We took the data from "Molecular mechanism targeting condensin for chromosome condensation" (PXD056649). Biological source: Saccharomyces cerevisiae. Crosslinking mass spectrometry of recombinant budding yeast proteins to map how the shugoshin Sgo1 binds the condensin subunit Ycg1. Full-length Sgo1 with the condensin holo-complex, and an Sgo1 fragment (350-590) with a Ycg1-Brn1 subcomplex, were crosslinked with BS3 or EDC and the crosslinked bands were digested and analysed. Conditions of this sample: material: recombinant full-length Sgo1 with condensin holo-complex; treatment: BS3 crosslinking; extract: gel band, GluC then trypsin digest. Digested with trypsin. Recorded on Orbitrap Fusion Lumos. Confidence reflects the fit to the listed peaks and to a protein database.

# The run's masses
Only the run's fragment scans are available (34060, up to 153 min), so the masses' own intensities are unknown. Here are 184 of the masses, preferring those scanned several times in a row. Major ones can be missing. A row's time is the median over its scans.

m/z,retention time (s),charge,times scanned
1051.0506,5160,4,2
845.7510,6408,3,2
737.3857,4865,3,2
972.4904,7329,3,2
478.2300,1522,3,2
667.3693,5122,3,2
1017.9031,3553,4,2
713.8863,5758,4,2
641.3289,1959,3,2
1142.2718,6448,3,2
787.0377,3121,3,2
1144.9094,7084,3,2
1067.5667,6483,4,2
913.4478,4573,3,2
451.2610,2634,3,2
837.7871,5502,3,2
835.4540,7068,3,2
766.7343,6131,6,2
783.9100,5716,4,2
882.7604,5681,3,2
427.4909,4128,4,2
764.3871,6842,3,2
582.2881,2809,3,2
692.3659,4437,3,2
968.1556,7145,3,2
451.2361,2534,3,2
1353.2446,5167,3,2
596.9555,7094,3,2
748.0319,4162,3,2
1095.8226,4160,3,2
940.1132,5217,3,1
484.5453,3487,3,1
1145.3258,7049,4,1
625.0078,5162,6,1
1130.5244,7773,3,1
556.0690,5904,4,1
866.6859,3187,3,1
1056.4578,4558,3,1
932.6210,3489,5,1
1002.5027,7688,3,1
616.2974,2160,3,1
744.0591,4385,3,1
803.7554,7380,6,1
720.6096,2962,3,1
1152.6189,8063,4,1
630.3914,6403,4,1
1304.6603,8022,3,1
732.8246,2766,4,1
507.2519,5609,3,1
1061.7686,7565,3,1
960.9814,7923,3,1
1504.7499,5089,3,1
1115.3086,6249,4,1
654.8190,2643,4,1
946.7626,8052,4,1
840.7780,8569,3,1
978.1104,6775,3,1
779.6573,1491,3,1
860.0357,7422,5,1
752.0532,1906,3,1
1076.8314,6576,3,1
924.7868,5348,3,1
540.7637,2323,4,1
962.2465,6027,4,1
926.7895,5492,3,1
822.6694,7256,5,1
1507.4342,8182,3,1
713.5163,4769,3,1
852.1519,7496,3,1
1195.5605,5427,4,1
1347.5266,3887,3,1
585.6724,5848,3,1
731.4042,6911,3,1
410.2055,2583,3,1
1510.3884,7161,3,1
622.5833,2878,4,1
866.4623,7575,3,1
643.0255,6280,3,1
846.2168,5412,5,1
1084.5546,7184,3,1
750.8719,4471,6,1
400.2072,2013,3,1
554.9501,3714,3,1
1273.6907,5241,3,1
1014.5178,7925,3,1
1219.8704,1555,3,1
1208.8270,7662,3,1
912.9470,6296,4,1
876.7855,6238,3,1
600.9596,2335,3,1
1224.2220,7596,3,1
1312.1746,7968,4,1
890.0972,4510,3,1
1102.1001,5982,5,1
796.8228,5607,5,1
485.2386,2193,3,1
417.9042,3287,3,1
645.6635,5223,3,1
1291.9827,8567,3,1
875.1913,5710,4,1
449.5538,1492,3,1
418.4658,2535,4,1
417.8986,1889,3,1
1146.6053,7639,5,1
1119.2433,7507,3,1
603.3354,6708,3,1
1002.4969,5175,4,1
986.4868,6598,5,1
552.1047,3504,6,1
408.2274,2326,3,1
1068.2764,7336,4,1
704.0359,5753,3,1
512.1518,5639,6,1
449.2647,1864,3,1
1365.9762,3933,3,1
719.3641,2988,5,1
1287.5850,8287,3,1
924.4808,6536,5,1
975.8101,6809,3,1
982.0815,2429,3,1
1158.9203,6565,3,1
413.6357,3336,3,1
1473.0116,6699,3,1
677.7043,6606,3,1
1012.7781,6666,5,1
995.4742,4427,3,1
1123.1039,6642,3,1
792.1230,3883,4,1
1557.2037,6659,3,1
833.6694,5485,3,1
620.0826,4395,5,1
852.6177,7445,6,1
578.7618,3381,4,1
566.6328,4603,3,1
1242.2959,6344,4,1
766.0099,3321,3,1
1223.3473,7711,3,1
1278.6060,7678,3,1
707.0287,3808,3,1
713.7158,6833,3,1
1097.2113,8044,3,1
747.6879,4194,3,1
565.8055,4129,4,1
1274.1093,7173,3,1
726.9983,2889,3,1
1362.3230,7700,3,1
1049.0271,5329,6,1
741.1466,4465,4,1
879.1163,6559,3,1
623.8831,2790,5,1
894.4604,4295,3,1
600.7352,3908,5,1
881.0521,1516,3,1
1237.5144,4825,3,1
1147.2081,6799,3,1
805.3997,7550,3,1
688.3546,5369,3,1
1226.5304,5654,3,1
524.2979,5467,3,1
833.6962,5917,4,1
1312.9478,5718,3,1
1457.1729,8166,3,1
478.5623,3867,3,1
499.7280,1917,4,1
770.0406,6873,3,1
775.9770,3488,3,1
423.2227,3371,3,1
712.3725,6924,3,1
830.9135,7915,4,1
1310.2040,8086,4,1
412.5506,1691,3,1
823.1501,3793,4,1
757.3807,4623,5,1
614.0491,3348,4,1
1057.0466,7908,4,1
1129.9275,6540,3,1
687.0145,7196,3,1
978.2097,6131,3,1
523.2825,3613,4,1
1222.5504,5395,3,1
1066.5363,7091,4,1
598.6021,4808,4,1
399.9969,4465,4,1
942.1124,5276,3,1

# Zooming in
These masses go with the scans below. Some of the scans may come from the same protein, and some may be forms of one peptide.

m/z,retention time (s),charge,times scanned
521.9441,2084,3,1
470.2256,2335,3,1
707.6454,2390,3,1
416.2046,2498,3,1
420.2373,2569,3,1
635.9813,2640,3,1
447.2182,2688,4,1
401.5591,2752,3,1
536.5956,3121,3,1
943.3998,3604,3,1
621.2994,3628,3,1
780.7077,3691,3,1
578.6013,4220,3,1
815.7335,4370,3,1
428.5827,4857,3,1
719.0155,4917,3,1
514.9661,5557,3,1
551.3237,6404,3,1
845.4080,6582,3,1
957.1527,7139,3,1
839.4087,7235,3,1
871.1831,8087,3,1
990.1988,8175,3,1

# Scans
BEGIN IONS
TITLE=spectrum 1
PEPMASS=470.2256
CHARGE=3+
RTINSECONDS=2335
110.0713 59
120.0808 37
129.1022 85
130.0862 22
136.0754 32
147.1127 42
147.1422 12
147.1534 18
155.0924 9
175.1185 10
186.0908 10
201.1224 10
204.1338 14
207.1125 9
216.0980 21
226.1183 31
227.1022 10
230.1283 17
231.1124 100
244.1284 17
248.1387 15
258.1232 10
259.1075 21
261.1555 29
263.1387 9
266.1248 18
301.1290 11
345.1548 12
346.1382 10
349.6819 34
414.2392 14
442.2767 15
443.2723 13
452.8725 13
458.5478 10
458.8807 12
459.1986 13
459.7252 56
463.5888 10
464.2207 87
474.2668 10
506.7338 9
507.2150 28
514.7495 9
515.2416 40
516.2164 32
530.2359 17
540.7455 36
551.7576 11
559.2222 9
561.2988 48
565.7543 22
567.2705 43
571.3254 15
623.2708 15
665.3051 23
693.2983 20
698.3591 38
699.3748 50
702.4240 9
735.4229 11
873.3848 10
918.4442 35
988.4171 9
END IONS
Matched peaks: 147.11 -> y(1) | 261.16 -> y(2) | 474.27 -> y(4) | 561.30 -> y(5) | 698.36 -> y(6) | 349.68 -> y(6)^2+ | 918.44 -> y(8) | 459.73 -> y(8)^2+ | 567.27 -> y(10)^2+ | 129.10 -> y(1)-18 | 130.09 -> y(1)-17 | 244.13 -> y(2)-17 | 514.75 -> y(9)-18^2+ | 515.24 -> y(9)-17^2+ | 258.12 -> b(2)-18 | 259.11 -> b(2)-17 | 345.15 -> b(3)-18 | 346.14 -> b(3)-17 | 530.24 -> b(5)-18 | 693.30 -> b(6)-18 | 459.20 -> b(8)-18^2+ | 516.22 -> b(9)-18^2+ | 565.75 -> b(10)-18^2+ | 623.27 -> b(11)-17^2+ | 248.14 -> a(2) | 464.22 -> prec-18^3+ | 216.10 -> internal SQ | 301.13 -> internal YH | 110.07 -> Imm-H | 120.08 -> Imm-F | 136.08 -> Imm-Y
Candidate sequences:
#1 QFSQGYHSNVNK [99%]
Source protein: Kelch repeat-containing protein 1 (KEL1, P38853)

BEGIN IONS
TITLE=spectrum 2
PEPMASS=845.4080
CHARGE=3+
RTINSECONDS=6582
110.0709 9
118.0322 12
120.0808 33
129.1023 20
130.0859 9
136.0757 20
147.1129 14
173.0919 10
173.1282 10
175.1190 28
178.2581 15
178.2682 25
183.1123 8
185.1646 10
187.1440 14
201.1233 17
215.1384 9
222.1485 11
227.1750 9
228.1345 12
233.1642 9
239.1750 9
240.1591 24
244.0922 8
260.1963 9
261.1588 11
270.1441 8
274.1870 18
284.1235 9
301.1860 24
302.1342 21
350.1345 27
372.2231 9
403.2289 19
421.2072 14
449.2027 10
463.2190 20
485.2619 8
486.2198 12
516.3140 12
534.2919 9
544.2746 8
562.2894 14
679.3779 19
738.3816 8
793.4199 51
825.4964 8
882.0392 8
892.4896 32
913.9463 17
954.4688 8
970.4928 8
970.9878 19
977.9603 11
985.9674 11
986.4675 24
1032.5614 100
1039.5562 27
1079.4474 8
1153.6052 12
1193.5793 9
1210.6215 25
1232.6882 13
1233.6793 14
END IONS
Matched peaks: 175.12 -> y(1) | 274.19 -> y(2) | 403.23 -> y(3) | 516.31 -> y(4) | 679.38 -> y(5) | 793.42 -> y(6) | 892.49 -> y(7) | 1039.56 -> y(8) | 1153.61 -> y(9) | 1210.62 -> y(10) | 985.97 -> y(17)^2+ | 302.13 -> b(3) | 449.20 -> b(4) | 562.29 -> b(5) | 284.12 -> b(3)-18 | 544.27 -> b(5)-18 | 421.21 -> a(4) | 534.29 -> a(5) | 270.14 -> internal PTA | 350.13 -> internal SDF | 463.22 -> internal SDFL | 486.22 -> internal PTATD | 120.08 -> Imm-F | 136.08 -> Imm-Y | 986.47 -> y(17)^2+ isotope
Candidate sequences:
#1 VSDFLPTATDQM(ox)GNFVNYIEVR as its M+2 isotope [98%]
Source protein: SNF1 protein kinase subunit beta-2 (SIP2, P34164)

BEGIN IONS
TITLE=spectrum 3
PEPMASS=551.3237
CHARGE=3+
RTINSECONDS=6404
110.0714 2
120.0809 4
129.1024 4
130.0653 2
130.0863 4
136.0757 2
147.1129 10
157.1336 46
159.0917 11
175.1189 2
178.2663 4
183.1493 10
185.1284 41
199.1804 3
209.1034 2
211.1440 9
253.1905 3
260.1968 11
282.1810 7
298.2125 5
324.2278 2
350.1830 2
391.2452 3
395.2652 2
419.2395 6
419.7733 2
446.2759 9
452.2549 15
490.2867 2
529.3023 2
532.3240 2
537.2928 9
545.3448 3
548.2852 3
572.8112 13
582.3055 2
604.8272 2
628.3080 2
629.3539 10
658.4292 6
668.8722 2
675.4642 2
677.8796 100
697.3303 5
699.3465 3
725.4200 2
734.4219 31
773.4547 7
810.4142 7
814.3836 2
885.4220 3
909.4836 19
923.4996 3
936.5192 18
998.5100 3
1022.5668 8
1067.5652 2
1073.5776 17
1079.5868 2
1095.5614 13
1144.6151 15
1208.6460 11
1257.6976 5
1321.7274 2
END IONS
Matched peaks: 147.11 -> y(1) | 260.20 -> y(2) | 446.28 -> y(3) | 545.34 -> y(4) | 658.43 -> y(5) | 773.45 -> y(6) | 936.52 -> y(7) | 1073.58 -> y(8) | 537.29 -> y(8)^2+ | 1144.62 -> y(9) | 572.81 -> y(9)^2+ | 1257.70 -> y(10) | 629.35 -> y(10)^2+ | 677.88 -> y(11)^2+ | 452.25 -> y(11)^3+ | 734.42 -> y(12)^2+ | 185.13 -> b(2) | 298.21 -> b(3) | 395.27 -> b(4) | 129.10 -> y(1)-18 | 130.09 -> y(1)-17 | 668.87 -> y(11)-18^2+ | 725.42 -> y(12)-18^2+ | 157.13 -> a(2) | 183.15 -> internal LP-28 | 209.10 -> internal AH | 211.14 -> internal LP | 282.18 -> internal PLA | 324.23 -> internal LLP | 419.24 -> internal PLAH | 582.31 -> internal PLAHY | 697.33 -> internal PLAHYD | 110.07 -> Imm-H | 136.08 -> Imm-Y | 159.09 -> Imm-W
Candidate sequences:
#1 ALLPLAHYDLVWIK [99%]
Source protein: U1 small nuclear ribonucleoprotein component PRP42 (PRP42, Q03776)

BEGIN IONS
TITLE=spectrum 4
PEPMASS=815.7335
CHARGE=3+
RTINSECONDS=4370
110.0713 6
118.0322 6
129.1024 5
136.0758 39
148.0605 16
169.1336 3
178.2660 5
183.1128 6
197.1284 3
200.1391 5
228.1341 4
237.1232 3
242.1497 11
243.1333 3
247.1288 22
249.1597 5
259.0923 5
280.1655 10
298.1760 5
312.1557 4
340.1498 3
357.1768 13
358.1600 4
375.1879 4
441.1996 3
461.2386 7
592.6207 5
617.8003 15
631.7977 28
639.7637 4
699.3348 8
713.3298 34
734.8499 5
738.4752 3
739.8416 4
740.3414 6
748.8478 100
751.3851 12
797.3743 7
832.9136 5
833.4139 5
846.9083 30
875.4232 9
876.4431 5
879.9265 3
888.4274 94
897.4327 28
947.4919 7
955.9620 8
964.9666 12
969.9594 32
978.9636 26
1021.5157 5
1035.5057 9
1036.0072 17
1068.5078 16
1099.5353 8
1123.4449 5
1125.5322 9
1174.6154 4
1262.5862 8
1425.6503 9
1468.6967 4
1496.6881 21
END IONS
Matched peaks: 740.34 -> y(12)^2+ | 228.13 -> b(3) | 129.10 -> y(1)-18 | 200.14 -> a(3) | 110.07 -> Imm-H
Candidate sequences:
#1 GGIARFINHC(cam)C(cam)DPNC(cam)TAKIIK [25%]

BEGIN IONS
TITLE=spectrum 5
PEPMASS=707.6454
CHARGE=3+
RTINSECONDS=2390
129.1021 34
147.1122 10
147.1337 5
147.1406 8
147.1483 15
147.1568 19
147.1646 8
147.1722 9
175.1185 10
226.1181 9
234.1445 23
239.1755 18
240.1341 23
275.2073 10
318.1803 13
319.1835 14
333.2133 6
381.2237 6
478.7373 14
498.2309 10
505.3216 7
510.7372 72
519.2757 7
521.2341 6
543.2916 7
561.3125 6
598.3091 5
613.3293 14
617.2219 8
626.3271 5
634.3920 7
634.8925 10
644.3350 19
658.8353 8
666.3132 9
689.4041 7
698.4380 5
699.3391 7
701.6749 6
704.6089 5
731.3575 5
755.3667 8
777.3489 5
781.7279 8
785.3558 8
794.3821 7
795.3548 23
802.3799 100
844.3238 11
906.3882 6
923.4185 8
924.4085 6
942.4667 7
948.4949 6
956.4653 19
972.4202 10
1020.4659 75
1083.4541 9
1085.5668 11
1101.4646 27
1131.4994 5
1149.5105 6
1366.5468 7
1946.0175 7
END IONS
Matched peaks: 147.11 -> y(1) | 234.14 -> y(2) | 333.21 -> y(3) | 519.28 -> y(5) | 666.31 -> y(6) | 795.35 -> y(7) | 923.42 -> y(8) | 1020.47 -> y(9) | 510.74 -> y(9)^2+ | 1149.51 -> y(10) | 755.37 -> b(7) | 972.42 -> b(9) | 1101.46 -> b(10) | 129.10 -> y(1)-18 | 731.36 -> y(7)-64 | 777.35 -> y(7)-18 | 906.39 -> y(8)-17 | 956.47 -> y(9)-64 | 478.74 -> y(9)-64^2+ | 1131.50 -> y(10)-18 | 240.13 -> b(2)-18 | 794.38 -> b(8)-18 | 1083.45 -> b(10)-18 | 498.23 -> internal PSNAQ | 617.22 -> internal PQEM(ox)D
Candidate sequences:
#1 EKPSNAQGC(cam)EPQEM(ox)DAVSK [99%]
Source protein: SNF1 protein kinase subunit beta-2 (SIP2, P34164)

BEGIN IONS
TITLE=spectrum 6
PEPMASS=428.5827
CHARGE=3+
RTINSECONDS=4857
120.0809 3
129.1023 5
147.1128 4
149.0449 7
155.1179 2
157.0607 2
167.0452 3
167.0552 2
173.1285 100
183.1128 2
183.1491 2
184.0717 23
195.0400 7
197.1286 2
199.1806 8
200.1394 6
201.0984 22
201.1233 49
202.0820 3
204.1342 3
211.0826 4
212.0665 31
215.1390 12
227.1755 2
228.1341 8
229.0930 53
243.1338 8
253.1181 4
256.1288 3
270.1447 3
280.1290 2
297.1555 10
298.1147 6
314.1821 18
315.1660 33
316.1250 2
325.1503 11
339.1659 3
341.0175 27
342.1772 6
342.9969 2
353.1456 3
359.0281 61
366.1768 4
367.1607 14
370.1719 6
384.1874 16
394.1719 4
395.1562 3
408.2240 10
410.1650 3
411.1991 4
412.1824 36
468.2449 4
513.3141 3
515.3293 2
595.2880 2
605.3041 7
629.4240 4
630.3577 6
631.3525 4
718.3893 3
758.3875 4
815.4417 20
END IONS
Matched peaks: 147.11 -> y(1) | 468.24 -> y(4) | 605.30 -> y(5) | 718.39 -> y(6) | 815.44 -> y(7) | 408.22 -> y(7)^2+ | 227.18 -> b(2) | 129.10 -> y(1)-18 | 199.18 -> a(2) | 120.08 -> Imm-F
Candidate sequences:
#1 ILEIPLHSFSK [90%]
Source protein: U1 small nuclear ribonucleoprotein component PRP42 (PRP42, Q03776)

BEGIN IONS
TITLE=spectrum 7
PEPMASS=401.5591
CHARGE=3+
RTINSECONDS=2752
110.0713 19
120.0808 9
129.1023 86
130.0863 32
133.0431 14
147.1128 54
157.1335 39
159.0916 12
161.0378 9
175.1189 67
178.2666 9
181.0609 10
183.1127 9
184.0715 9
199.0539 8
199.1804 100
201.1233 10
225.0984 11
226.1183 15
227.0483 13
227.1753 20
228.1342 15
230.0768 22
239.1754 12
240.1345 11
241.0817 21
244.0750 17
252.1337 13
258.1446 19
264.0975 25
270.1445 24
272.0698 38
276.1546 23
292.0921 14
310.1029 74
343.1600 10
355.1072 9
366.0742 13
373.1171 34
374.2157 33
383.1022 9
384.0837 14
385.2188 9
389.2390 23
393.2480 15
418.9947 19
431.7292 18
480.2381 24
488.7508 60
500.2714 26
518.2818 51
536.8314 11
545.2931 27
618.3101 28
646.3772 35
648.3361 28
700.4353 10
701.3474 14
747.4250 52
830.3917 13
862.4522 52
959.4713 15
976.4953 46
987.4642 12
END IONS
Matched peaks: 147.11 -> y(1) | 276.15 -> y(2) | 389.24 -> y(3) | 518.28 -> y(4) | 646.38 -> y(5) | 747.43 -> y(6) | 374.22 -> y(6)^2+ | 862.45 -> y(7) | 431.73 -> y(7)^2+ | 976.50 -> y(8) | 488.75 -> y(8)^2+ | 545.29 -> y(9)^2+ | 227.18 -> b(2) | 129.10 -> y(1)-18 | 130.09 -> y(1)-17 | 258.14 -> y(2)-18 | 500.27 -> y(4)-18 | 959.47 -> y(8)-17 | 480.24 -> y(8)-17^2+ | 199.18 -> a(2) | 228.13 -> internal IN | 230.08 -> internal ND | 343.16 -> internal IND
Candidate sequences:
#1 LINDTKELEK [99%]
Source protein: Transcriptional activator POG1 (POG1, P40473)

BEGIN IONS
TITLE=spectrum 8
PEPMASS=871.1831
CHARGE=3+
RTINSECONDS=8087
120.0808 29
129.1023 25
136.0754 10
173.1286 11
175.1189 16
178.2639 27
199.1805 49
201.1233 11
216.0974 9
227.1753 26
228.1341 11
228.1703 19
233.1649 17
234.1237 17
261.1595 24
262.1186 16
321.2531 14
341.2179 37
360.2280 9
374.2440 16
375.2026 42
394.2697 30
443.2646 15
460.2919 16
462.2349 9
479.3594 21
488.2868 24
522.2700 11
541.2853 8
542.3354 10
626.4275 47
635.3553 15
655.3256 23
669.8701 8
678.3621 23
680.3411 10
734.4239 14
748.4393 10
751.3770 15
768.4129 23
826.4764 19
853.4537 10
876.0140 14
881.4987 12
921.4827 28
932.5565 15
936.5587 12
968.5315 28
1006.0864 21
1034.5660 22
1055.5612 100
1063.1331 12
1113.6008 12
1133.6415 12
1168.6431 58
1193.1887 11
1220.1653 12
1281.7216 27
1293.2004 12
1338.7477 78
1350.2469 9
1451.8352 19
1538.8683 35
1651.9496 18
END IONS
Matched peaks: 175.12 -> y(1) | 541.29 -> y(4) | 655.33 -> y(5) | 768.41 -> y(6) | 881.50 -> y(7) | 968.53 -> y(8) | 1055.56 -> y(9) | 1168.64 -> y(10) | 1281.72 -> y(11) | 1338.75 -> y(12) | 669.87 -> y(12)^2+ | 1451.84 -> y(13) | 1538.87 -> y(14) | 1651.95 -> y(15) | 826.48 -> y(15)^2+ | 876.01 -> y(16)^2+ | 932.56 -> y(17)^2+ | 1006.09 -> y(18)^2+ | 1193.19 -> y(21)^2+ | 227.18 -> b(2) | 341.22 -> b(3) | 488.29 -> b(4) | 748.44 -> b(6) | 751.38 -> y(6)-17 | 199.18 -> a(2) | 460.29 -> a(4) | 173.13 -> internal IS-28 | 201.12 -> internal IS | 216.10 -> internal NT | 228.13 -> internal IN | 233.16 -> internal FL-28 | 234.12 -> internal NF-28 | 261.16 -> internal FL | 262.12 -> internal NF | 360.23 -> internal FLV | 374.24 -> internal LFL | 375.20 -> internal INF | 522.27 -> internal NFLF | 120.08 -> Imm-F
Candidate sequences:
#1 IINFLFLVISIGLISSLLNTQHR [99%]
Source protein: Non-classical export protein 2 (NCE102, Q12207)

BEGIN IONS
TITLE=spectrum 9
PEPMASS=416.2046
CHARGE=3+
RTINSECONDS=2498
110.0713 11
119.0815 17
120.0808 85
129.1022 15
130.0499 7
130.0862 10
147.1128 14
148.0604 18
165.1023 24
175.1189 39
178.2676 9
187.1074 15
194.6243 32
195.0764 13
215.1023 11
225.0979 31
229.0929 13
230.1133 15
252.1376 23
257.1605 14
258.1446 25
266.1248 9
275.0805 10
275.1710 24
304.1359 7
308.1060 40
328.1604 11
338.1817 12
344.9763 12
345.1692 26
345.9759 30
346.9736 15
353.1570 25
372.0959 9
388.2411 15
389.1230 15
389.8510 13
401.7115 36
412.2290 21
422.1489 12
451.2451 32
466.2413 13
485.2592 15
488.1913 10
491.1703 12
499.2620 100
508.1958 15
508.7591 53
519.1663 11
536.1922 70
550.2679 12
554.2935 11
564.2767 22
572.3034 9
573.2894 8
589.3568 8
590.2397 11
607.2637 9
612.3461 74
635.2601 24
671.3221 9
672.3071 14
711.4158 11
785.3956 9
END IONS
Matched peaks: 147.11 -> y(1) | 275.17 -> y(2) | 412.23 -> y(3) | 499.26 -> y(4) | 612.35 -> y(5) | 711.42 -> y(6) | 550.27 -> y(9)^2+ | 308.11 -> b(2) | 422.15 -> b(3) | 536.19 -> b(4) | 635.26 -> b(5) | 129.10 -> y(1)-18 | 130.09 -> y(1)-17 | 257.16 -> y(2)-18 | 258.14 -> y(2)-17 | 519.17 -> b(4)-17 | 508.20 -> a(4) | 607.26 -> a(5) | 225.10 -> internal SH | 229.09 -> internal NN | 266.12 -> internal HQ | 275.08 -> internal C(cam)N | 328.16 -> internal NNV | 338.18 -> internal ISH | 353.16 -> internal SHQ | 389.12 -> internal C(cam)NN | 466.24 -> internal ISHQ | 488.19 -> internal C(cam)NNV | 110.07 -> Imm-H | 120.08 -> Imm-F
Candidate sequences:
#1 FC(cam)NNVISHQK [99%]
Source protein: U1 small nuclear ribonucleoprotein component PRP42 (PRP42, Q03776)

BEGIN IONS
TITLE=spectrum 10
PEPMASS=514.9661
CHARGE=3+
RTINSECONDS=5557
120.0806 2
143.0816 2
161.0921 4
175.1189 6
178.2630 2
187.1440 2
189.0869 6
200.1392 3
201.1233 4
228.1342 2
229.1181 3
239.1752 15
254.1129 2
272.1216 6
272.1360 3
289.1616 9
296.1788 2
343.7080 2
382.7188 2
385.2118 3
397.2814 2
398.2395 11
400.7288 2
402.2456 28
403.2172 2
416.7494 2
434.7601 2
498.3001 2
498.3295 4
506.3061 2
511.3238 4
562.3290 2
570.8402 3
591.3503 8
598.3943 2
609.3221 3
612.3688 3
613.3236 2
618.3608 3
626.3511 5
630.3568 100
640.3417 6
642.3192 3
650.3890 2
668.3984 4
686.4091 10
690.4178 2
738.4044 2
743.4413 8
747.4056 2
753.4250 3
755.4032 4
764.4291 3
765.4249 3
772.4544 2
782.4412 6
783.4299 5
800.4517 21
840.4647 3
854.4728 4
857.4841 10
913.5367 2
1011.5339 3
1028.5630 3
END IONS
Matched peaks: -
Candidate sequences: no reliable match

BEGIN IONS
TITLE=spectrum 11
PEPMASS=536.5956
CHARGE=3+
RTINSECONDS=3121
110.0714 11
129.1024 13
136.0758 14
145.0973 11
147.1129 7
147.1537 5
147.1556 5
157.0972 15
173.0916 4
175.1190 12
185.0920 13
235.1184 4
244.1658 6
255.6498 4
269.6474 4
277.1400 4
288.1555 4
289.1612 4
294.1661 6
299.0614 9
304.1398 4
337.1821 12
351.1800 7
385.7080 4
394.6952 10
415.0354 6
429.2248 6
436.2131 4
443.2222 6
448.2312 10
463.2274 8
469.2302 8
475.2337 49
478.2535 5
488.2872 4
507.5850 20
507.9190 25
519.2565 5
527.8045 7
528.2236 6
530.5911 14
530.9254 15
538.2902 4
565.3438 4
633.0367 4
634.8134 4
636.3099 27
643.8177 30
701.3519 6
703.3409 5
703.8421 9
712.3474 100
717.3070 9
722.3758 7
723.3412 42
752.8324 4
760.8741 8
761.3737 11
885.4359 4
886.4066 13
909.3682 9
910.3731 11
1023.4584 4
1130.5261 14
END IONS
Matched peaks: 175.12 -> y(1) | 448.23 -> y(3) | 636.31 -> y(5) | 723.34 -> y(6) | 886.41 -> y(7) | 1130.53 -> y(9) | 643.82 -> y(10)^2+ | 712.35 -> y(11)^2+ | 475.23 -> y(11)^3+ | 760.87 -> y(12)^2+ | 507.59 -> y(12)^3+ | 185.09 -> b(2) | 478.25 -> b(4) | 288.16 -> b(5)^2+ | 722.38 -> b(6) | 885.44 -> b(7) | 443.22 -> b(7)^2+ | 634.81 -> y(10)-18^2+ | 703.34 -> y(11)-18^2+ | 304.14 -> b(3)-18 | 157.10 -> a(2) | 530.59 -> prec-18^3+ | 530.93 -> prec-17^3+ | 235.12 -> internal PH | 294.17 -> internal HR | 538.29 -> internal HRPF | 110.07 -> Imm-H | 136.08 -> Imm-Y | 507.92 -> y(12)^3+ isotope | 761.37 -> y(12)^2+ isotope
Candidate sequences:
#1 SPHRPFYSTSSWR [99%]
Source protein: Maintenance of telomere capping protein 5 (MTC5, Q03897)

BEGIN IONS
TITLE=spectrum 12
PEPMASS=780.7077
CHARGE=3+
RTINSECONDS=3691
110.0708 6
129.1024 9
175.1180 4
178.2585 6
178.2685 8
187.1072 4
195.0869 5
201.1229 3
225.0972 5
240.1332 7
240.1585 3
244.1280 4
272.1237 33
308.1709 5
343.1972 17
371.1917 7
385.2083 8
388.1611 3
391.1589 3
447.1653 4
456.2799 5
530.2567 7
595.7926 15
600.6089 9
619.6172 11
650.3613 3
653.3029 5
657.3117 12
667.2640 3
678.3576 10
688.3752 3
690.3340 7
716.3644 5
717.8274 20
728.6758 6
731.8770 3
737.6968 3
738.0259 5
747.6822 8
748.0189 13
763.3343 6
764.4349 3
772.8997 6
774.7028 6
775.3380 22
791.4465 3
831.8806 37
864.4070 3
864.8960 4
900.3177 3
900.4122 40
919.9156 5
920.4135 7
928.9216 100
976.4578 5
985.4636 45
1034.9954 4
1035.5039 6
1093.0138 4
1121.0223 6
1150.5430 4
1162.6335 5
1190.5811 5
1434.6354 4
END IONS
Matched peaks: 530.26 -> y(4) | 1190.58 -> y(11) | 595.79 -> y(11)^2+ | 653.30 -> y(12)^2+ | 1434.64 -> y(13) | 717.83 -> y(13)^2+ | 775.34 -> y(14)^2+ | 831.88 -> y(15)^2+ | 900.41 -> y(16)^2+ | 928.92 -> y(17)^2+ | 985.46 -> y(18)^2+ | 1035.00 -> y(19)^2+ | 690.33 -> y(19)^3+ | 728.68 -> y(20)^3+ | 1121.02 -> y(21)^2+ | 747.68 -> y(21)^3+ | 272.12 -> b(3) | 371.19 -> b(4) | 678.36 -> b(7) | 791.45 -> b(8) | 1035.50 -> b(10) | 1150.54 -> b(11) | 919.92 -> y(17)-18^2+ | 920.41 -> y(17)-17^2+ | 976.46 -> y(18)-18^2+ | 129.10 -> a(2) | 244.13 -> a(3) | 343.20 -> a(4) | 650.36 -> a(7) | 774.70 -> prec-18^3+ | 195.09 -> internal GH | 308.17 -> internal LGH | 385.21 -> internal GDVL | 110.07 -> Imm-H | 748.02 -> y(21)^3+ isotope
Candidate sequences:
#1 VGDVLGHLDEDTATSSGRPREE [99%]
Source protein: E3 ubiquitin-protein ligase RSP5 (RSP5, P39940)

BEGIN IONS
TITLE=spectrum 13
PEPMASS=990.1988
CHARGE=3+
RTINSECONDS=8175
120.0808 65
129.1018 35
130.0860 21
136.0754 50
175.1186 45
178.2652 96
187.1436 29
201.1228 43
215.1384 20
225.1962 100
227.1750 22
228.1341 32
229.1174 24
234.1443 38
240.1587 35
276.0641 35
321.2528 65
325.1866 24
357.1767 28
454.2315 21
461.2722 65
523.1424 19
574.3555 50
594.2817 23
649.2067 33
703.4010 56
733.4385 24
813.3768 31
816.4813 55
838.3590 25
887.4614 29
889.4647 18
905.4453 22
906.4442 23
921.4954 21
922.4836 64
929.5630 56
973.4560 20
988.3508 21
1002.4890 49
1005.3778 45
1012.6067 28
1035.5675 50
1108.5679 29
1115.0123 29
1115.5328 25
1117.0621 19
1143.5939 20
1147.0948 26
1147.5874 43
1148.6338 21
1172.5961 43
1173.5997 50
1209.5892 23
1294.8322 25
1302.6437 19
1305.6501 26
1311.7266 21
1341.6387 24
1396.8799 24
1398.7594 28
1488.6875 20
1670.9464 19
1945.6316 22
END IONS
Matched peaks: -
Candidate sequences: not identified

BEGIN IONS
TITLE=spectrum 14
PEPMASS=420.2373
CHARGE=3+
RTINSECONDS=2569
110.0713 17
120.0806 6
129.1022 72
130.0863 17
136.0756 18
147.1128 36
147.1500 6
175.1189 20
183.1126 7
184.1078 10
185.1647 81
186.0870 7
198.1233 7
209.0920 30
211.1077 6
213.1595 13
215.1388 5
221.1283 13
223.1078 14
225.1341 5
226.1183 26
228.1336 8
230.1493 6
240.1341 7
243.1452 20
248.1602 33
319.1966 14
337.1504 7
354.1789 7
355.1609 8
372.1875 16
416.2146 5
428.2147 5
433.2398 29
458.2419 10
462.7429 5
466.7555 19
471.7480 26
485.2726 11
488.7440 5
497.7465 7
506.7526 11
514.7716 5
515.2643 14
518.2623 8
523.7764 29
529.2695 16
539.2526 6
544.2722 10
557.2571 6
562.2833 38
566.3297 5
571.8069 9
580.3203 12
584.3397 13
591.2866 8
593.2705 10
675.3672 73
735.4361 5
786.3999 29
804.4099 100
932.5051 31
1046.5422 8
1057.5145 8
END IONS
Matched peaks: 147.11 -> y(1) | 248.16 -> y(2) | 319.20 -> y(3) | 433.24 -> y(4) | 562.28 -> y(5) | 675.37 -> y(6) | 804.41 -> y(7) | 932.51 -> y(8) | 466.76 -> y(8)^2+ | 1046.54 -> y(9) | 523.78 -> y(9)^2+ | 580.32 -> y(10)^2+ | 213.16 -> b(2) | 584.34 -> b(5) | 129.10 -> y(1)-18 | 130.09 -> y(1)-17 | 230.15 -> y(2)-18 | 416.21 -> y(4)-17 | 544.27 -> y(5)-18 | 786.40 -> y(7)-18 | 458.24 -> y(8)-17^2+ | 514.77 -> y(9)-18^2+ | 515.26 -> y(9)-17^2+ | 571.81 -> y(10)-17^2+ | 566.33 -> b(5)-18 | 185.16 -> a(2) | 186.09 -> internal NA | 228.13 -> internal IN | 243.15 -> internal NK | 354.18 -> internal NKE-18 | 372.19 -> internal NKE | 428.21 -> internal IENA | 485.27 -> internal INKE
Candidate sequences:
#1 VINKEIENATK [99%]
Source protein: Small ribosomal subunit protein eS1B (RPS1B, P23248) (or a close relative)

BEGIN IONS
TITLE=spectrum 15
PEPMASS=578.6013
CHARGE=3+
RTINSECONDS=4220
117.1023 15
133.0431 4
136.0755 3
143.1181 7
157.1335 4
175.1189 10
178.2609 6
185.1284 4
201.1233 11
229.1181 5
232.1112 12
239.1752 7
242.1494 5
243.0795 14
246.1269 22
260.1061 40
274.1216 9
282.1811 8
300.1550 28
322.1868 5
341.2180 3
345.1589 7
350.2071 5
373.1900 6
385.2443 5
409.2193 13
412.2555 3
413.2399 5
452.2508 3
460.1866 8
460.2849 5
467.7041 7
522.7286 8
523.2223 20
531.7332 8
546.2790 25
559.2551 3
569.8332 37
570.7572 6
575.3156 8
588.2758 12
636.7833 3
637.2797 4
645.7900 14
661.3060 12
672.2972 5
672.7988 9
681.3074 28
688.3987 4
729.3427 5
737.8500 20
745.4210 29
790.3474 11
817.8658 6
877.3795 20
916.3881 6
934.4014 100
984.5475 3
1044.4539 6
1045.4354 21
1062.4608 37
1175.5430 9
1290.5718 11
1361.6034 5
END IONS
Matched peaks: 175.12 -> y(1) | 322.19 -> y(2) | 409.22 -> y(3) | 546.28 -> y(4) | 661.31 -> y(5) | 790.35 -> y(6) | 877.38 -> y(7) | 934.40 -> y(8) | 467.70 -> y(8)^2+ | 1062.46 -> y(9) | 531.73 -> y(9)^2+ | 1175.54 -> y(10) | 588.28 -> y(10)^2+ | 1290.57 -> y(11) | 645.79 -> y(11)^2+ | 1361.60 -> y(12) | 681.31 -> y(12)^2+ | 737.85 -> y(13)^2+ | 817.87 -> y(14)^2+ | 260.11 -> b(2) | 373.19 -> b(3) | 559.26 -> b(5) | 916.39 -> y(8)-18 | 1044.45 -> y(9)-18 | 1045.44 -> y(9)-17 | 522.73 -> y(9)-18^2+ | 523.22 -> y(9)-17^2+ | 636.78 -> y(11)-18^2+ | 637.28 -> y(11)-17^2+ | 672.30 -> y(12)-18^2+ | 672.80 -> y(12)-17^2+ | 729.34 -> y(13)-17^2+ | 232.11 -> a(2) | 157.13 -> internal LA-28 | 185.13 -> internal LA | 201.12 -> internal DL-28 | 229.12 -> internal DL | 242.15 -> internal LQ | 246.13 -> internal C(cam)L-28 | 274.12 -> internal C(cam)L | 300.16 -> internal LAD | 345.16 -> internal C(cam)LA | 413.24 -> internal LADL | 460.19 -> internal C(cam)LAD | 133.04 -> Imm-C(cam)
Candidate sequences:
#1 VC(cam)LADLQGSEDHSFR [99%]
Source protein: Small ribosomal subunit protein eS1B (RPS1B, P23248) (or a close relative)

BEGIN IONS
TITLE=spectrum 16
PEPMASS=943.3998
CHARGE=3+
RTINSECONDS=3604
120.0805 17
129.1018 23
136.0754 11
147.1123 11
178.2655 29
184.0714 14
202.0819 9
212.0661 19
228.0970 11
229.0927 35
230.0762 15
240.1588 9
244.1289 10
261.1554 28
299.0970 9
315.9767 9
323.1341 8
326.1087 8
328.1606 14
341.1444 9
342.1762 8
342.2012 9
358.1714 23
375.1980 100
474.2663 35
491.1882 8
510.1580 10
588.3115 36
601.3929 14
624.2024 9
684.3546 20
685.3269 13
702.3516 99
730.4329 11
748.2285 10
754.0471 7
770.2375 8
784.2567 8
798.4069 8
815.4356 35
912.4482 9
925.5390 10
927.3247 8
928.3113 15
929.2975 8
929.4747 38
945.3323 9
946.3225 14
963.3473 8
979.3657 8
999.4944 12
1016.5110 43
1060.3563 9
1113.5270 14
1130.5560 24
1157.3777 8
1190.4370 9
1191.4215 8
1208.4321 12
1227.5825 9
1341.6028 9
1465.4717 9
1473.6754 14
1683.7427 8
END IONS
Matched peaks: 147.11 -> y(1) | 261.16 -> y(2) | 375.20 -> y(3) | 474.27 -> y(4) | 588.31 -> y(5) | 702.35 -> y(6) | 815.44 -> y(7) | 929.47 -> y(8) | 1016.51 -> y(9) | 1130.56 -> y(10) | 1473.68 -> y(13) | 129.10 -> y(1)-18 | 244.13 -> y(2)-17 | 358.17 -> y(3)-17 | 685.33 -> y(6)-17 | 798.41 -> y(7)-17 | 912.45 -> y(8)-17 | 1113.53 -> y(10)-17 | 1341.60 -> y(12)-17 | 228.10 -> b(3)-18 | 1190.44 -> b(11)-17 | 184.07 -> internal SN-18 | 202.08 -> internal SN | 229.09 -> internal NN | 230.08 -> internal DN | 328.16 -> internal NNV | 342.18 -> internal NIN | 491.19 -> internal NNFD | 120.08 -> Imm-F | 136.08 -> Imm-Y
Candidate sequences:
#1 GTSNNNNNYNNFDNNNSNINNVNNK as its M+1 isotope [90%]
Source protein: Shugoshin (SGO1, Q08490)

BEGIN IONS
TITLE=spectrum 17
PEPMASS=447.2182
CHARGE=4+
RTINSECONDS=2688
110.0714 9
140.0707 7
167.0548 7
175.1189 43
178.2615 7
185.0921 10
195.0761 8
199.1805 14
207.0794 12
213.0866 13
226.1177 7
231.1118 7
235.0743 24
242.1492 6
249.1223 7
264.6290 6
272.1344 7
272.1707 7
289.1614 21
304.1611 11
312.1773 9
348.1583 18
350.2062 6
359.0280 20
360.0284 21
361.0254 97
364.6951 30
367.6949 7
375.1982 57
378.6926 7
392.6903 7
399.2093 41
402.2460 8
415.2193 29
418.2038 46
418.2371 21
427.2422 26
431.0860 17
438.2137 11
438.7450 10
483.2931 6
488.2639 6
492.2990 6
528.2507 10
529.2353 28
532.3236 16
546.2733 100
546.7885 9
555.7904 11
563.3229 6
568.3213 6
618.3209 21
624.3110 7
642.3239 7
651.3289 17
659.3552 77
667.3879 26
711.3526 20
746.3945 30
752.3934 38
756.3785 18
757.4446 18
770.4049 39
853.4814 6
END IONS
Matched peaks: -
Candidate sequences: unknown

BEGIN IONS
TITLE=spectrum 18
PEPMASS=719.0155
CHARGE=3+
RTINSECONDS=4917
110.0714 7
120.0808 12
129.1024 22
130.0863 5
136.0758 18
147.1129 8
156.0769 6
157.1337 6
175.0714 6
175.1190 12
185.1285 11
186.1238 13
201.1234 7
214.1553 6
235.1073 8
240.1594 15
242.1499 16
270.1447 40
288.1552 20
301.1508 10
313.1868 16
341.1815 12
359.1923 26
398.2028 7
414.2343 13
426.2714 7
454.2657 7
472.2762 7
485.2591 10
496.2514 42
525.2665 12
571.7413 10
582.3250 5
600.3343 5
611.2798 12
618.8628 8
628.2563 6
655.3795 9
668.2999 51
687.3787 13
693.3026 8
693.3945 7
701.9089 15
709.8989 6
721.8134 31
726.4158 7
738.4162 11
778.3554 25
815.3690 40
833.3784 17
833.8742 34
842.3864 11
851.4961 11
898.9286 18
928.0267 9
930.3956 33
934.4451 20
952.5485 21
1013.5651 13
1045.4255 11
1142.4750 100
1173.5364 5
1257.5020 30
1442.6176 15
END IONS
Matched peaks: 175.12 -> y(1) | 496.25 -> y(4) | 611.28 -> y(5) | 668.30 -> y(6) | 815.37 -> y(7) | 930.40 -> y(8) | 1045.43 -> y(9) | 1142.48 -> y(10) | 571.74 -> y(10)^2+ | 1257.50 -> y(11) | 693.30 -> y(12)^2+ | 1442.62 -> y(13) | 721.81 -> y(13)^2+ | 778.36 -> y(14)^2+ | 842.39 -> y(15)^2+ | 898.93 -> y(16)^2+ | 934.45 -> y(17)^2+ | 175.07 -> b(2) | 288.16 -> b(3) | 359.19 -> b(4) | 472.28 -> b(5) | 600.33 -> b(6) | 1013.57 -> b(10) | 833.38 -> y(15)-18^2+ | 833.87 -> y(15)-17^2+ | 270.14 -> b(3)-18 | 341.18 -> b(4)-18 | 454.27 -> b(5)-18 | 582.33 -> b(6)-18 | 157.13 -> internal IA-28 | 185.13 -> internal IA | 186.12 -> internal GK | 201.12 -> internal SI | 214.16 -> internal LQ-28 | 242.15 -> internal LQ | 301.15 -> internal GKD | 313.19 -> internal ALQ | 398.20 -> internal GKDP | 414.23 -> internal IGKD | 426.27 -> internal IALQ | 120.08 -> Imm-F | 136.08 -> Imm-Y
Candidate sequences:
#1 SSIALQIGKDPDDFGDGYTR [99%]
Source protein: SNF1 protein kinase subunit beta-2 (SIP2, P34164)

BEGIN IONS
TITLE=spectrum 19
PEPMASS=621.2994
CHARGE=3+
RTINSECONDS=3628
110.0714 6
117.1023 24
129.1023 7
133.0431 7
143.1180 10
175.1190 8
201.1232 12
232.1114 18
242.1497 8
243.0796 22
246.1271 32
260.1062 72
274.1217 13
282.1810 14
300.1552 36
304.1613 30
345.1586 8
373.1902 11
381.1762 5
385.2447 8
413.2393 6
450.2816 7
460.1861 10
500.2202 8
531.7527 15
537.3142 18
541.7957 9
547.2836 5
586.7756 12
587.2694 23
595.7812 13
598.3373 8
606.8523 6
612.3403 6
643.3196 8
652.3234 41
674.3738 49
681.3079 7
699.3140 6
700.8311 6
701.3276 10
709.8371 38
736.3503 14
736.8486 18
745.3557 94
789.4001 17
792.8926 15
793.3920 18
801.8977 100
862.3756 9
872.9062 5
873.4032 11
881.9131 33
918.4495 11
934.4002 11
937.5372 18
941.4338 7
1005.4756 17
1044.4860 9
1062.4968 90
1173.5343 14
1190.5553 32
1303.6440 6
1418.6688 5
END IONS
Compared with scan 15, the neutral mass is about 128.09 Da heavier. The peaks in common include scan 15's b(2) and b(3). Moved by the same mass: scan 15's y(2) to 450.28 (y(3) here), y(3) to 537.31 (y(4) here), y(4) to 674.37 (y(5) here), y(5) to 789.40 (y(6) here), y(6) to 918.45 (y(7) here).
Matched peaks: 450.28 -> y(3) | 537.31 -> y(4) | 674.37 -> y(5) | 789.40 -> y(6) | 918.45 -> y(7) | 1005.48 -> y(8) | 1062.50 -> y(9) | 531.75 -> y(9)^2+ | 1190.56 -> y(10) | 595.78 -> y(10)^2+ | 1303.64 -> y(11) | 652.32 -> y(11)^2+ | 1418.67 -> y(12) | 709.84 -> y(12)^2+ | 745.36 -> y(13)^2+ | 801.90 -> y(14)^2+ | 881.91 -> y(15)^2+ | 260.11 -> b(2) | 373.19 -> b(3) | 129.10 -> y(1)-18 | 1044.49 -> y(9)-18 | 1173.53 -> y(10)-17 | 586.78 -> y(10)-18^2+ | 587.27 -> y(10)-17^2+ | 643.32 -> y(11)-18^2+ | 700.83 -> y(12)-18^2+ | 701.33 -> y(12)-17^2+ | 736.35 -> y(13)-18^2+ | 736.85 -> y(13)-17^2+ | 792.89 -> y(14)-18^2+ | 793.39 -> y(14)-17^2+ | 872.91 -> y(15)-18^2+ | 873.40 -> y(15)-17^2+ | 232.11 -> a(2) | 242.15 -> internal LQ | 246.13 -> internal C(cam)L-28 | 274.12 -> internal C(cam)L | 300.16 -> internal LAD | 345.16 -> internal C(cam)LA | 413.24 -> internal LADL | 460.19 -> internal C(cam)LAD | 110.07 -> Imm-H | 133.04 -> Imm-C(cam)
Candidate sequences:
#1 VC(cam)LADLQGSEDHSFRK [99%]
Source protein: Small ribosomal subunit protein eS1B (RPS1B, P23248) (or a close relative)

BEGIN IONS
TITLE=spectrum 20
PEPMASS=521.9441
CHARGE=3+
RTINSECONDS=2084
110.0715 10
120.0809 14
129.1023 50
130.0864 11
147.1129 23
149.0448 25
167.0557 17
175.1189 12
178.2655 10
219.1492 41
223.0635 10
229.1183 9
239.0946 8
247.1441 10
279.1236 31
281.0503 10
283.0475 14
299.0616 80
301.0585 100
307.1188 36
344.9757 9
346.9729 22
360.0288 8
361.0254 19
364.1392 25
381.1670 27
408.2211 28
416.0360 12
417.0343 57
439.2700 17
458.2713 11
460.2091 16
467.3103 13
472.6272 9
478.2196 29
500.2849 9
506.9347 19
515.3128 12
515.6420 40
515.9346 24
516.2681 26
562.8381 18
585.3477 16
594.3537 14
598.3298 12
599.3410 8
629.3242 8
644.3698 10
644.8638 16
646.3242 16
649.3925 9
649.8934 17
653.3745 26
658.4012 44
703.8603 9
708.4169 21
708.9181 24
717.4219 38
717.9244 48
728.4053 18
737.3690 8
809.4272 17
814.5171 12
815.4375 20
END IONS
Matched peaks: 175.12 -> y(1) | 598.33 -> y(5) | 809.43 -> y(7) | 703.86 -> y(12)^2+ | 646.32 -> b(11)^2+ | 737.37 -> b(6)-17 | 515.93 -> prec-17^3+ | 516.27 -> prec-17^3+ isotope
Candidate sequences:
#1 RENTPRPNPTQPR as its M+1 isotope [70%]
Source protein: Chromatin modification-related protein EAF1 (EAF1, Q06337), if the peptide is right

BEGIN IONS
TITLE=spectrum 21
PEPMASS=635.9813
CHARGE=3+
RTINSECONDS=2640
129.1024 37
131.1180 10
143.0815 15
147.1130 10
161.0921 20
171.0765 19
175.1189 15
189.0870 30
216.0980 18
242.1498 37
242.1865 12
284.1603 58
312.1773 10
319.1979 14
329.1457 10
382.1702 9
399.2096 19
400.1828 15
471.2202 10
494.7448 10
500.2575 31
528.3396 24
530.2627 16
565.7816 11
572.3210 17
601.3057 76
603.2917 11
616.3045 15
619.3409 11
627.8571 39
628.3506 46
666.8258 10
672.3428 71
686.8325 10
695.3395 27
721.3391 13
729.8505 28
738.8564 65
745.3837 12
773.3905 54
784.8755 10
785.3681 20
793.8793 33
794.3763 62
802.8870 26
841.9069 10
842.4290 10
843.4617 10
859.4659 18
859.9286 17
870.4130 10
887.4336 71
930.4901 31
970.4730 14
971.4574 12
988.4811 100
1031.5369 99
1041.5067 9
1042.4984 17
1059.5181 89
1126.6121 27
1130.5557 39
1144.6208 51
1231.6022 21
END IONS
Matched peaks: 175.12 -> y(1) | 312.18 -> y(2) | 399.21 -> y(3) | 500.26 -> y(4) | 601.31 -> y(5) | 672.34 -> y(6) | 773.39 -> y(7) | 887.43 -> y(8) | 988.48 -> y(9) | 494.74 -> y(9)^2+ | 1059.52 -> y(10) | 530.26 -> y(10)^2+ | 1130.56 -> y(11) | 565.78 -> y(11)^2+ | 1231.60 -> y(12) | 616.30 -> y(12)^2+ | 666.83 -> y(13)^2+ | 695.34 -> y(14)^2+ | 738.86 -> y(15)^2+ | 802.89 -> y(16)^2+ | 189.09 -> b(2) | 870.41 -> y(8)-17 | 970.47 -> y(9)-18 | 971.46 -> y(9)-17 | 1041.51 -> y(10)-18 | 1042.50 -> y(10)-17 | 686.83 -> y(14)-17^2+ | 729.85 -> y(15)-18^2+ | 793.88 -> y(16)-18^2+ | 794.38 -> y(16)-17^2+ | 171.08 -> b(2)-18 | 284.16 -> b(3)-18 | 161.09 -> a(2) | 143.08 -> internal AA | 216.10 -> internal QS | 242.15 -> internal LQ
Candidate sequences:
#1 STLQSGTTAATNTATTSHR [99%]
Source protein: E3 ubiquitin-protein ligase RSP5 (RSP5, P39940)

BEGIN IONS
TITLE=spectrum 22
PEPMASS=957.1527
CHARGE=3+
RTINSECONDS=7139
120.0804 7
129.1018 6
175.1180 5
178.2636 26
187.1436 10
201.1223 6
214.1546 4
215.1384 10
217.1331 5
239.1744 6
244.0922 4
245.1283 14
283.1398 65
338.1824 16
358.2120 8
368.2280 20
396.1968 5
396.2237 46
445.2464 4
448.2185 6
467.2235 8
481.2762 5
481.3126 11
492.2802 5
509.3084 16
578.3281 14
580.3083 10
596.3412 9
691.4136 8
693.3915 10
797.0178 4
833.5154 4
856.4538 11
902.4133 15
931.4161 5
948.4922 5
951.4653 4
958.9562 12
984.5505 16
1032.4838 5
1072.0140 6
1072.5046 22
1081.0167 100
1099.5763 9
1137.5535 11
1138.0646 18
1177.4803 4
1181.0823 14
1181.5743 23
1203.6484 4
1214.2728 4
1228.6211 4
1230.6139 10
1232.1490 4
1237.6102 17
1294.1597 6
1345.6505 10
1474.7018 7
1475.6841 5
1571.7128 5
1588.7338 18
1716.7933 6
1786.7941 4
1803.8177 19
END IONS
Matched peaks: 175.12 -> y(1) | 338.18 -> y(2) | 467.22 -> y(3) | 580.31 -> y(4) | 693.39 -> y(5) | 856.45 -> y(6) | 984.55 -> y(7) | 1099.58 -> y(8) | 1230.61 -> y(9) | 1345.65 -> y(10) | 1474.70 -> y(11) | 1588.73 -> y(12) | 1716.79 -> y(13) | 1803.82 -> y(14) | 902.41 -> y(14)^2+ | 958.96 -> y(15)^2+ | 1032.48 -> y(16)^2+ | 1081.02 -> y(17)^2+ | 1137.55 -> y(18)^2+ | 1181.08 -> y(19)^2+ | 1237.61 -> y(20)^2+ | 1294.16 -> y(21)^2+ | 283.14 -> b(3) | 396.22 -> b(4) | 509.31 -> b(5) | 596.34 -> b(6) | 1571.71 -> y(12)-17 | 1786.79 -> y(14)-17 | 1072.01 -> y(17)-18^2+ | 1072.50 -> y(17)-17^2+ | 1228.62 -> y(20)-18^2+ | 492.28 -> b(5)-17 | 578.33 -> b(6)-18 | 691.41 -> b(7)-18 | 368.23 -> a(4) | 481.31 -> a(5) | 201.12 -> internal IS | 217.13 -> internal PF-28 | 244.09 -> internal NE | 245.13 -> internal PF | 358.21 -> internal IPF | 445.25 -> internal SIPF | 120.08 -> Imm-F | 1138.06 -> y(18)^2+ isotope | 1181.57 -> y(19)^2+ isotope
Candidate sequences:
#1 PGQIISIPFLSQNEDMDKYLLEYR [99%]
Source protein: Uncharacterized protein YBL081W (YBL081W, P38180)

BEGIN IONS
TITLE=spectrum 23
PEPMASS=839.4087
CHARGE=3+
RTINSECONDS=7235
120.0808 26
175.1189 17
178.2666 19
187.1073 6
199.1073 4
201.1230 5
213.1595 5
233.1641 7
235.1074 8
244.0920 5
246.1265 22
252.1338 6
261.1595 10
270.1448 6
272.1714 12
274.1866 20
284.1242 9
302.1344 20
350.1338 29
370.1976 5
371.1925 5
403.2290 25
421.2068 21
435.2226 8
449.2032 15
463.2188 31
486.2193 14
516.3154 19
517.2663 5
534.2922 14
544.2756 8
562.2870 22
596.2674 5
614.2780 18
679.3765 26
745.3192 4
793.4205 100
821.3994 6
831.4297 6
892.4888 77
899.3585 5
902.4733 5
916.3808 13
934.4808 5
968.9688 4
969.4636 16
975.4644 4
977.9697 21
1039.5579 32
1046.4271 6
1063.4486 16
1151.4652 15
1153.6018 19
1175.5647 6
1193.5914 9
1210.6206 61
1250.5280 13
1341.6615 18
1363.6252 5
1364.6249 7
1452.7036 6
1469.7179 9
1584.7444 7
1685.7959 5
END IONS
Matched peaks: 175.12 -> y(1) | 274.19 -> y(2) | 403.23 -> y(3) | 516.32 -> y(4) | 679.38 -> y(5) | 793.42 -> y(6) | 892.49 -> y(7) | 1039.56 -> y(8) | 1153.60 -> y(9) | 1210.62 -> y(10) | 1341.66 -> y(11) | 1469.72 -> y(12) | 1584.74 -> y(13) | 1685.80 -> y(14) | 977.97 -> y(17)^2+ | 187.11 -> b(2) | 302.13 -> b(3) | 449.20 -> b(4) | 562.29 -> b(5) | 831.43 -> b(8) | 1175.56 -> b(11) | 1363.63 -> b(13) | 1193.59 -> y(10)-17 | 1452.70 -> y(12)-17 | 968.97 -> y(17)-18^2+ | 969.46 -> y(17)-17^2+ | 284.12 -> b(3)-18 | 544.28 -> b(5)-18 | 421.21 -> a(4) | 534.29 -> a(5) | 199.11 -> internal PT | 233.16 -> internal FL-28 | 244.09 -> internal DQ | 252.13 -> internal PTA-18 | 261.16 -> internal FL | 270.14 -> internal PTA | 350.13 -> internal SDF | 371.19 -> internal PTAT | 463.22 -> internal SDFL | 486.22 -> internal PTATD | 614.28 -> internal PTATDQ | 120.08 -> Imm-F | 1364.62 -> b(13) isotope
Candidate sequences:
#1 VSDFLPTATDQMGNFVNYIEVR [99%]
Source protein: SNF1 protein kinase subunit beta-2 (SIP2, P34164)

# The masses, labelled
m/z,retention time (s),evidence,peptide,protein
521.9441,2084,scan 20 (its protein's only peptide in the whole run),RENTPRPNPTQPR as its M+1 isotope (uncertain),"EAF1, if the peptide is right (rests on one peptide)"
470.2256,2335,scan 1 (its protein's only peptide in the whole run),QFSQGYHSNVNK,KEL1 (rests on one peptide)
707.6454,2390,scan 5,EKPSNAQGC(cam)EPQEM(ox)DAVSK,SIP2
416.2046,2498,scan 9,FC(cam)NNVISHQK,PRP42
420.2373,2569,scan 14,VINKEIENATK,RPS1B (or a close relative)
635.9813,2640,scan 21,STLQSGTTAATNTATTSHR,RSP5
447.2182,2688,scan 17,not assigned,-
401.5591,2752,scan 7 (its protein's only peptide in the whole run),LINDTKELEK,POG1 (rests on one peptide)
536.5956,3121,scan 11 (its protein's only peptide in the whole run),SPHRPFYSTSSWR,MTC5 (rests on one peptide)
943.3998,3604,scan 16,GTSNNNNNYNNFDNNNSNINNVNNK as its M+1 isotope,SGO1
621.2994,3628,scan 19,VC(cam)LADLQGSEDHSFRK,RPS1B (or a close relative)
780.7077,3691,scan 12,VGDVLGHLDEDTATSSGRPREE,RSP5
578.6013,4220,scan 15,VC(cam)LADLQGSEDHSFR,RPS1B (or a close relative)
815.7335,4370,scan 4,GGIARFINHC(cam)C(cam)DPNC(cam)TAKIIK (only a guess),-
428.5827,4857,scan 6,ILEIPLHSFSK,PRP42
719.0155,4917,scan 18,SSIALQIGKDPDDFGDGYTR,SIP2
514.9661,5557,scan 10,not assigned,-
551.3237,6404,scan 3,ALLPLAHYDLVWIK,PRP42
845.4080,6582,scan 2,VSDFLPTATDQM(ox)GNFVNYIEVR as its M+2 isotope,SIP2
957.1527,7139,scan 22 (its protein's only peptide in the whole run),PGQIISIPFLSQNEDMDKYLLEYR,YBL081W (rests on one peptide)
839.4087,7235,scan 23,VSDFLPTATDQMGNFVNYIEVR,SIP2
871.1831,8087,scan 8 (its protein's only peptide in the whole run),IINFLFLVISIGLISSLLNTQHR,NCE102 (rests on one peptide)
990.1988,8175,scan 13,not assigned,-

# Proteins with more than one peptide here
- Scans 2, 5, 18 and 23: 3 peptides of SNF1 protein kinase subunit beta-2 (SIP2, P34164). These scans cover residues 28-46, 225-246 and 273-292 of its 415 residues.
- Scans 3, 6 and 9: 3 peptides of U1 small nuclear ribonucleoprotein component PRP42 (PRP42, Q03776). These scans cover residues 115-124, 171-181 and 302-315 of its 544 residues.
- Scans 12 and 21: 2 peptides of E3 ubiquitin-protein ligase RSP5 (RSP5, P39940). These scans cover residues 91-112 and 191-209 of its 809 residues.
- Scans 14, 15 and 19: 3 peptides of Small ribosomal subunit protein eS1B (RPS1B, P23248). These scans cover residues 68-83 and 192-202 of its 255 residues. Each could also come from a close relative.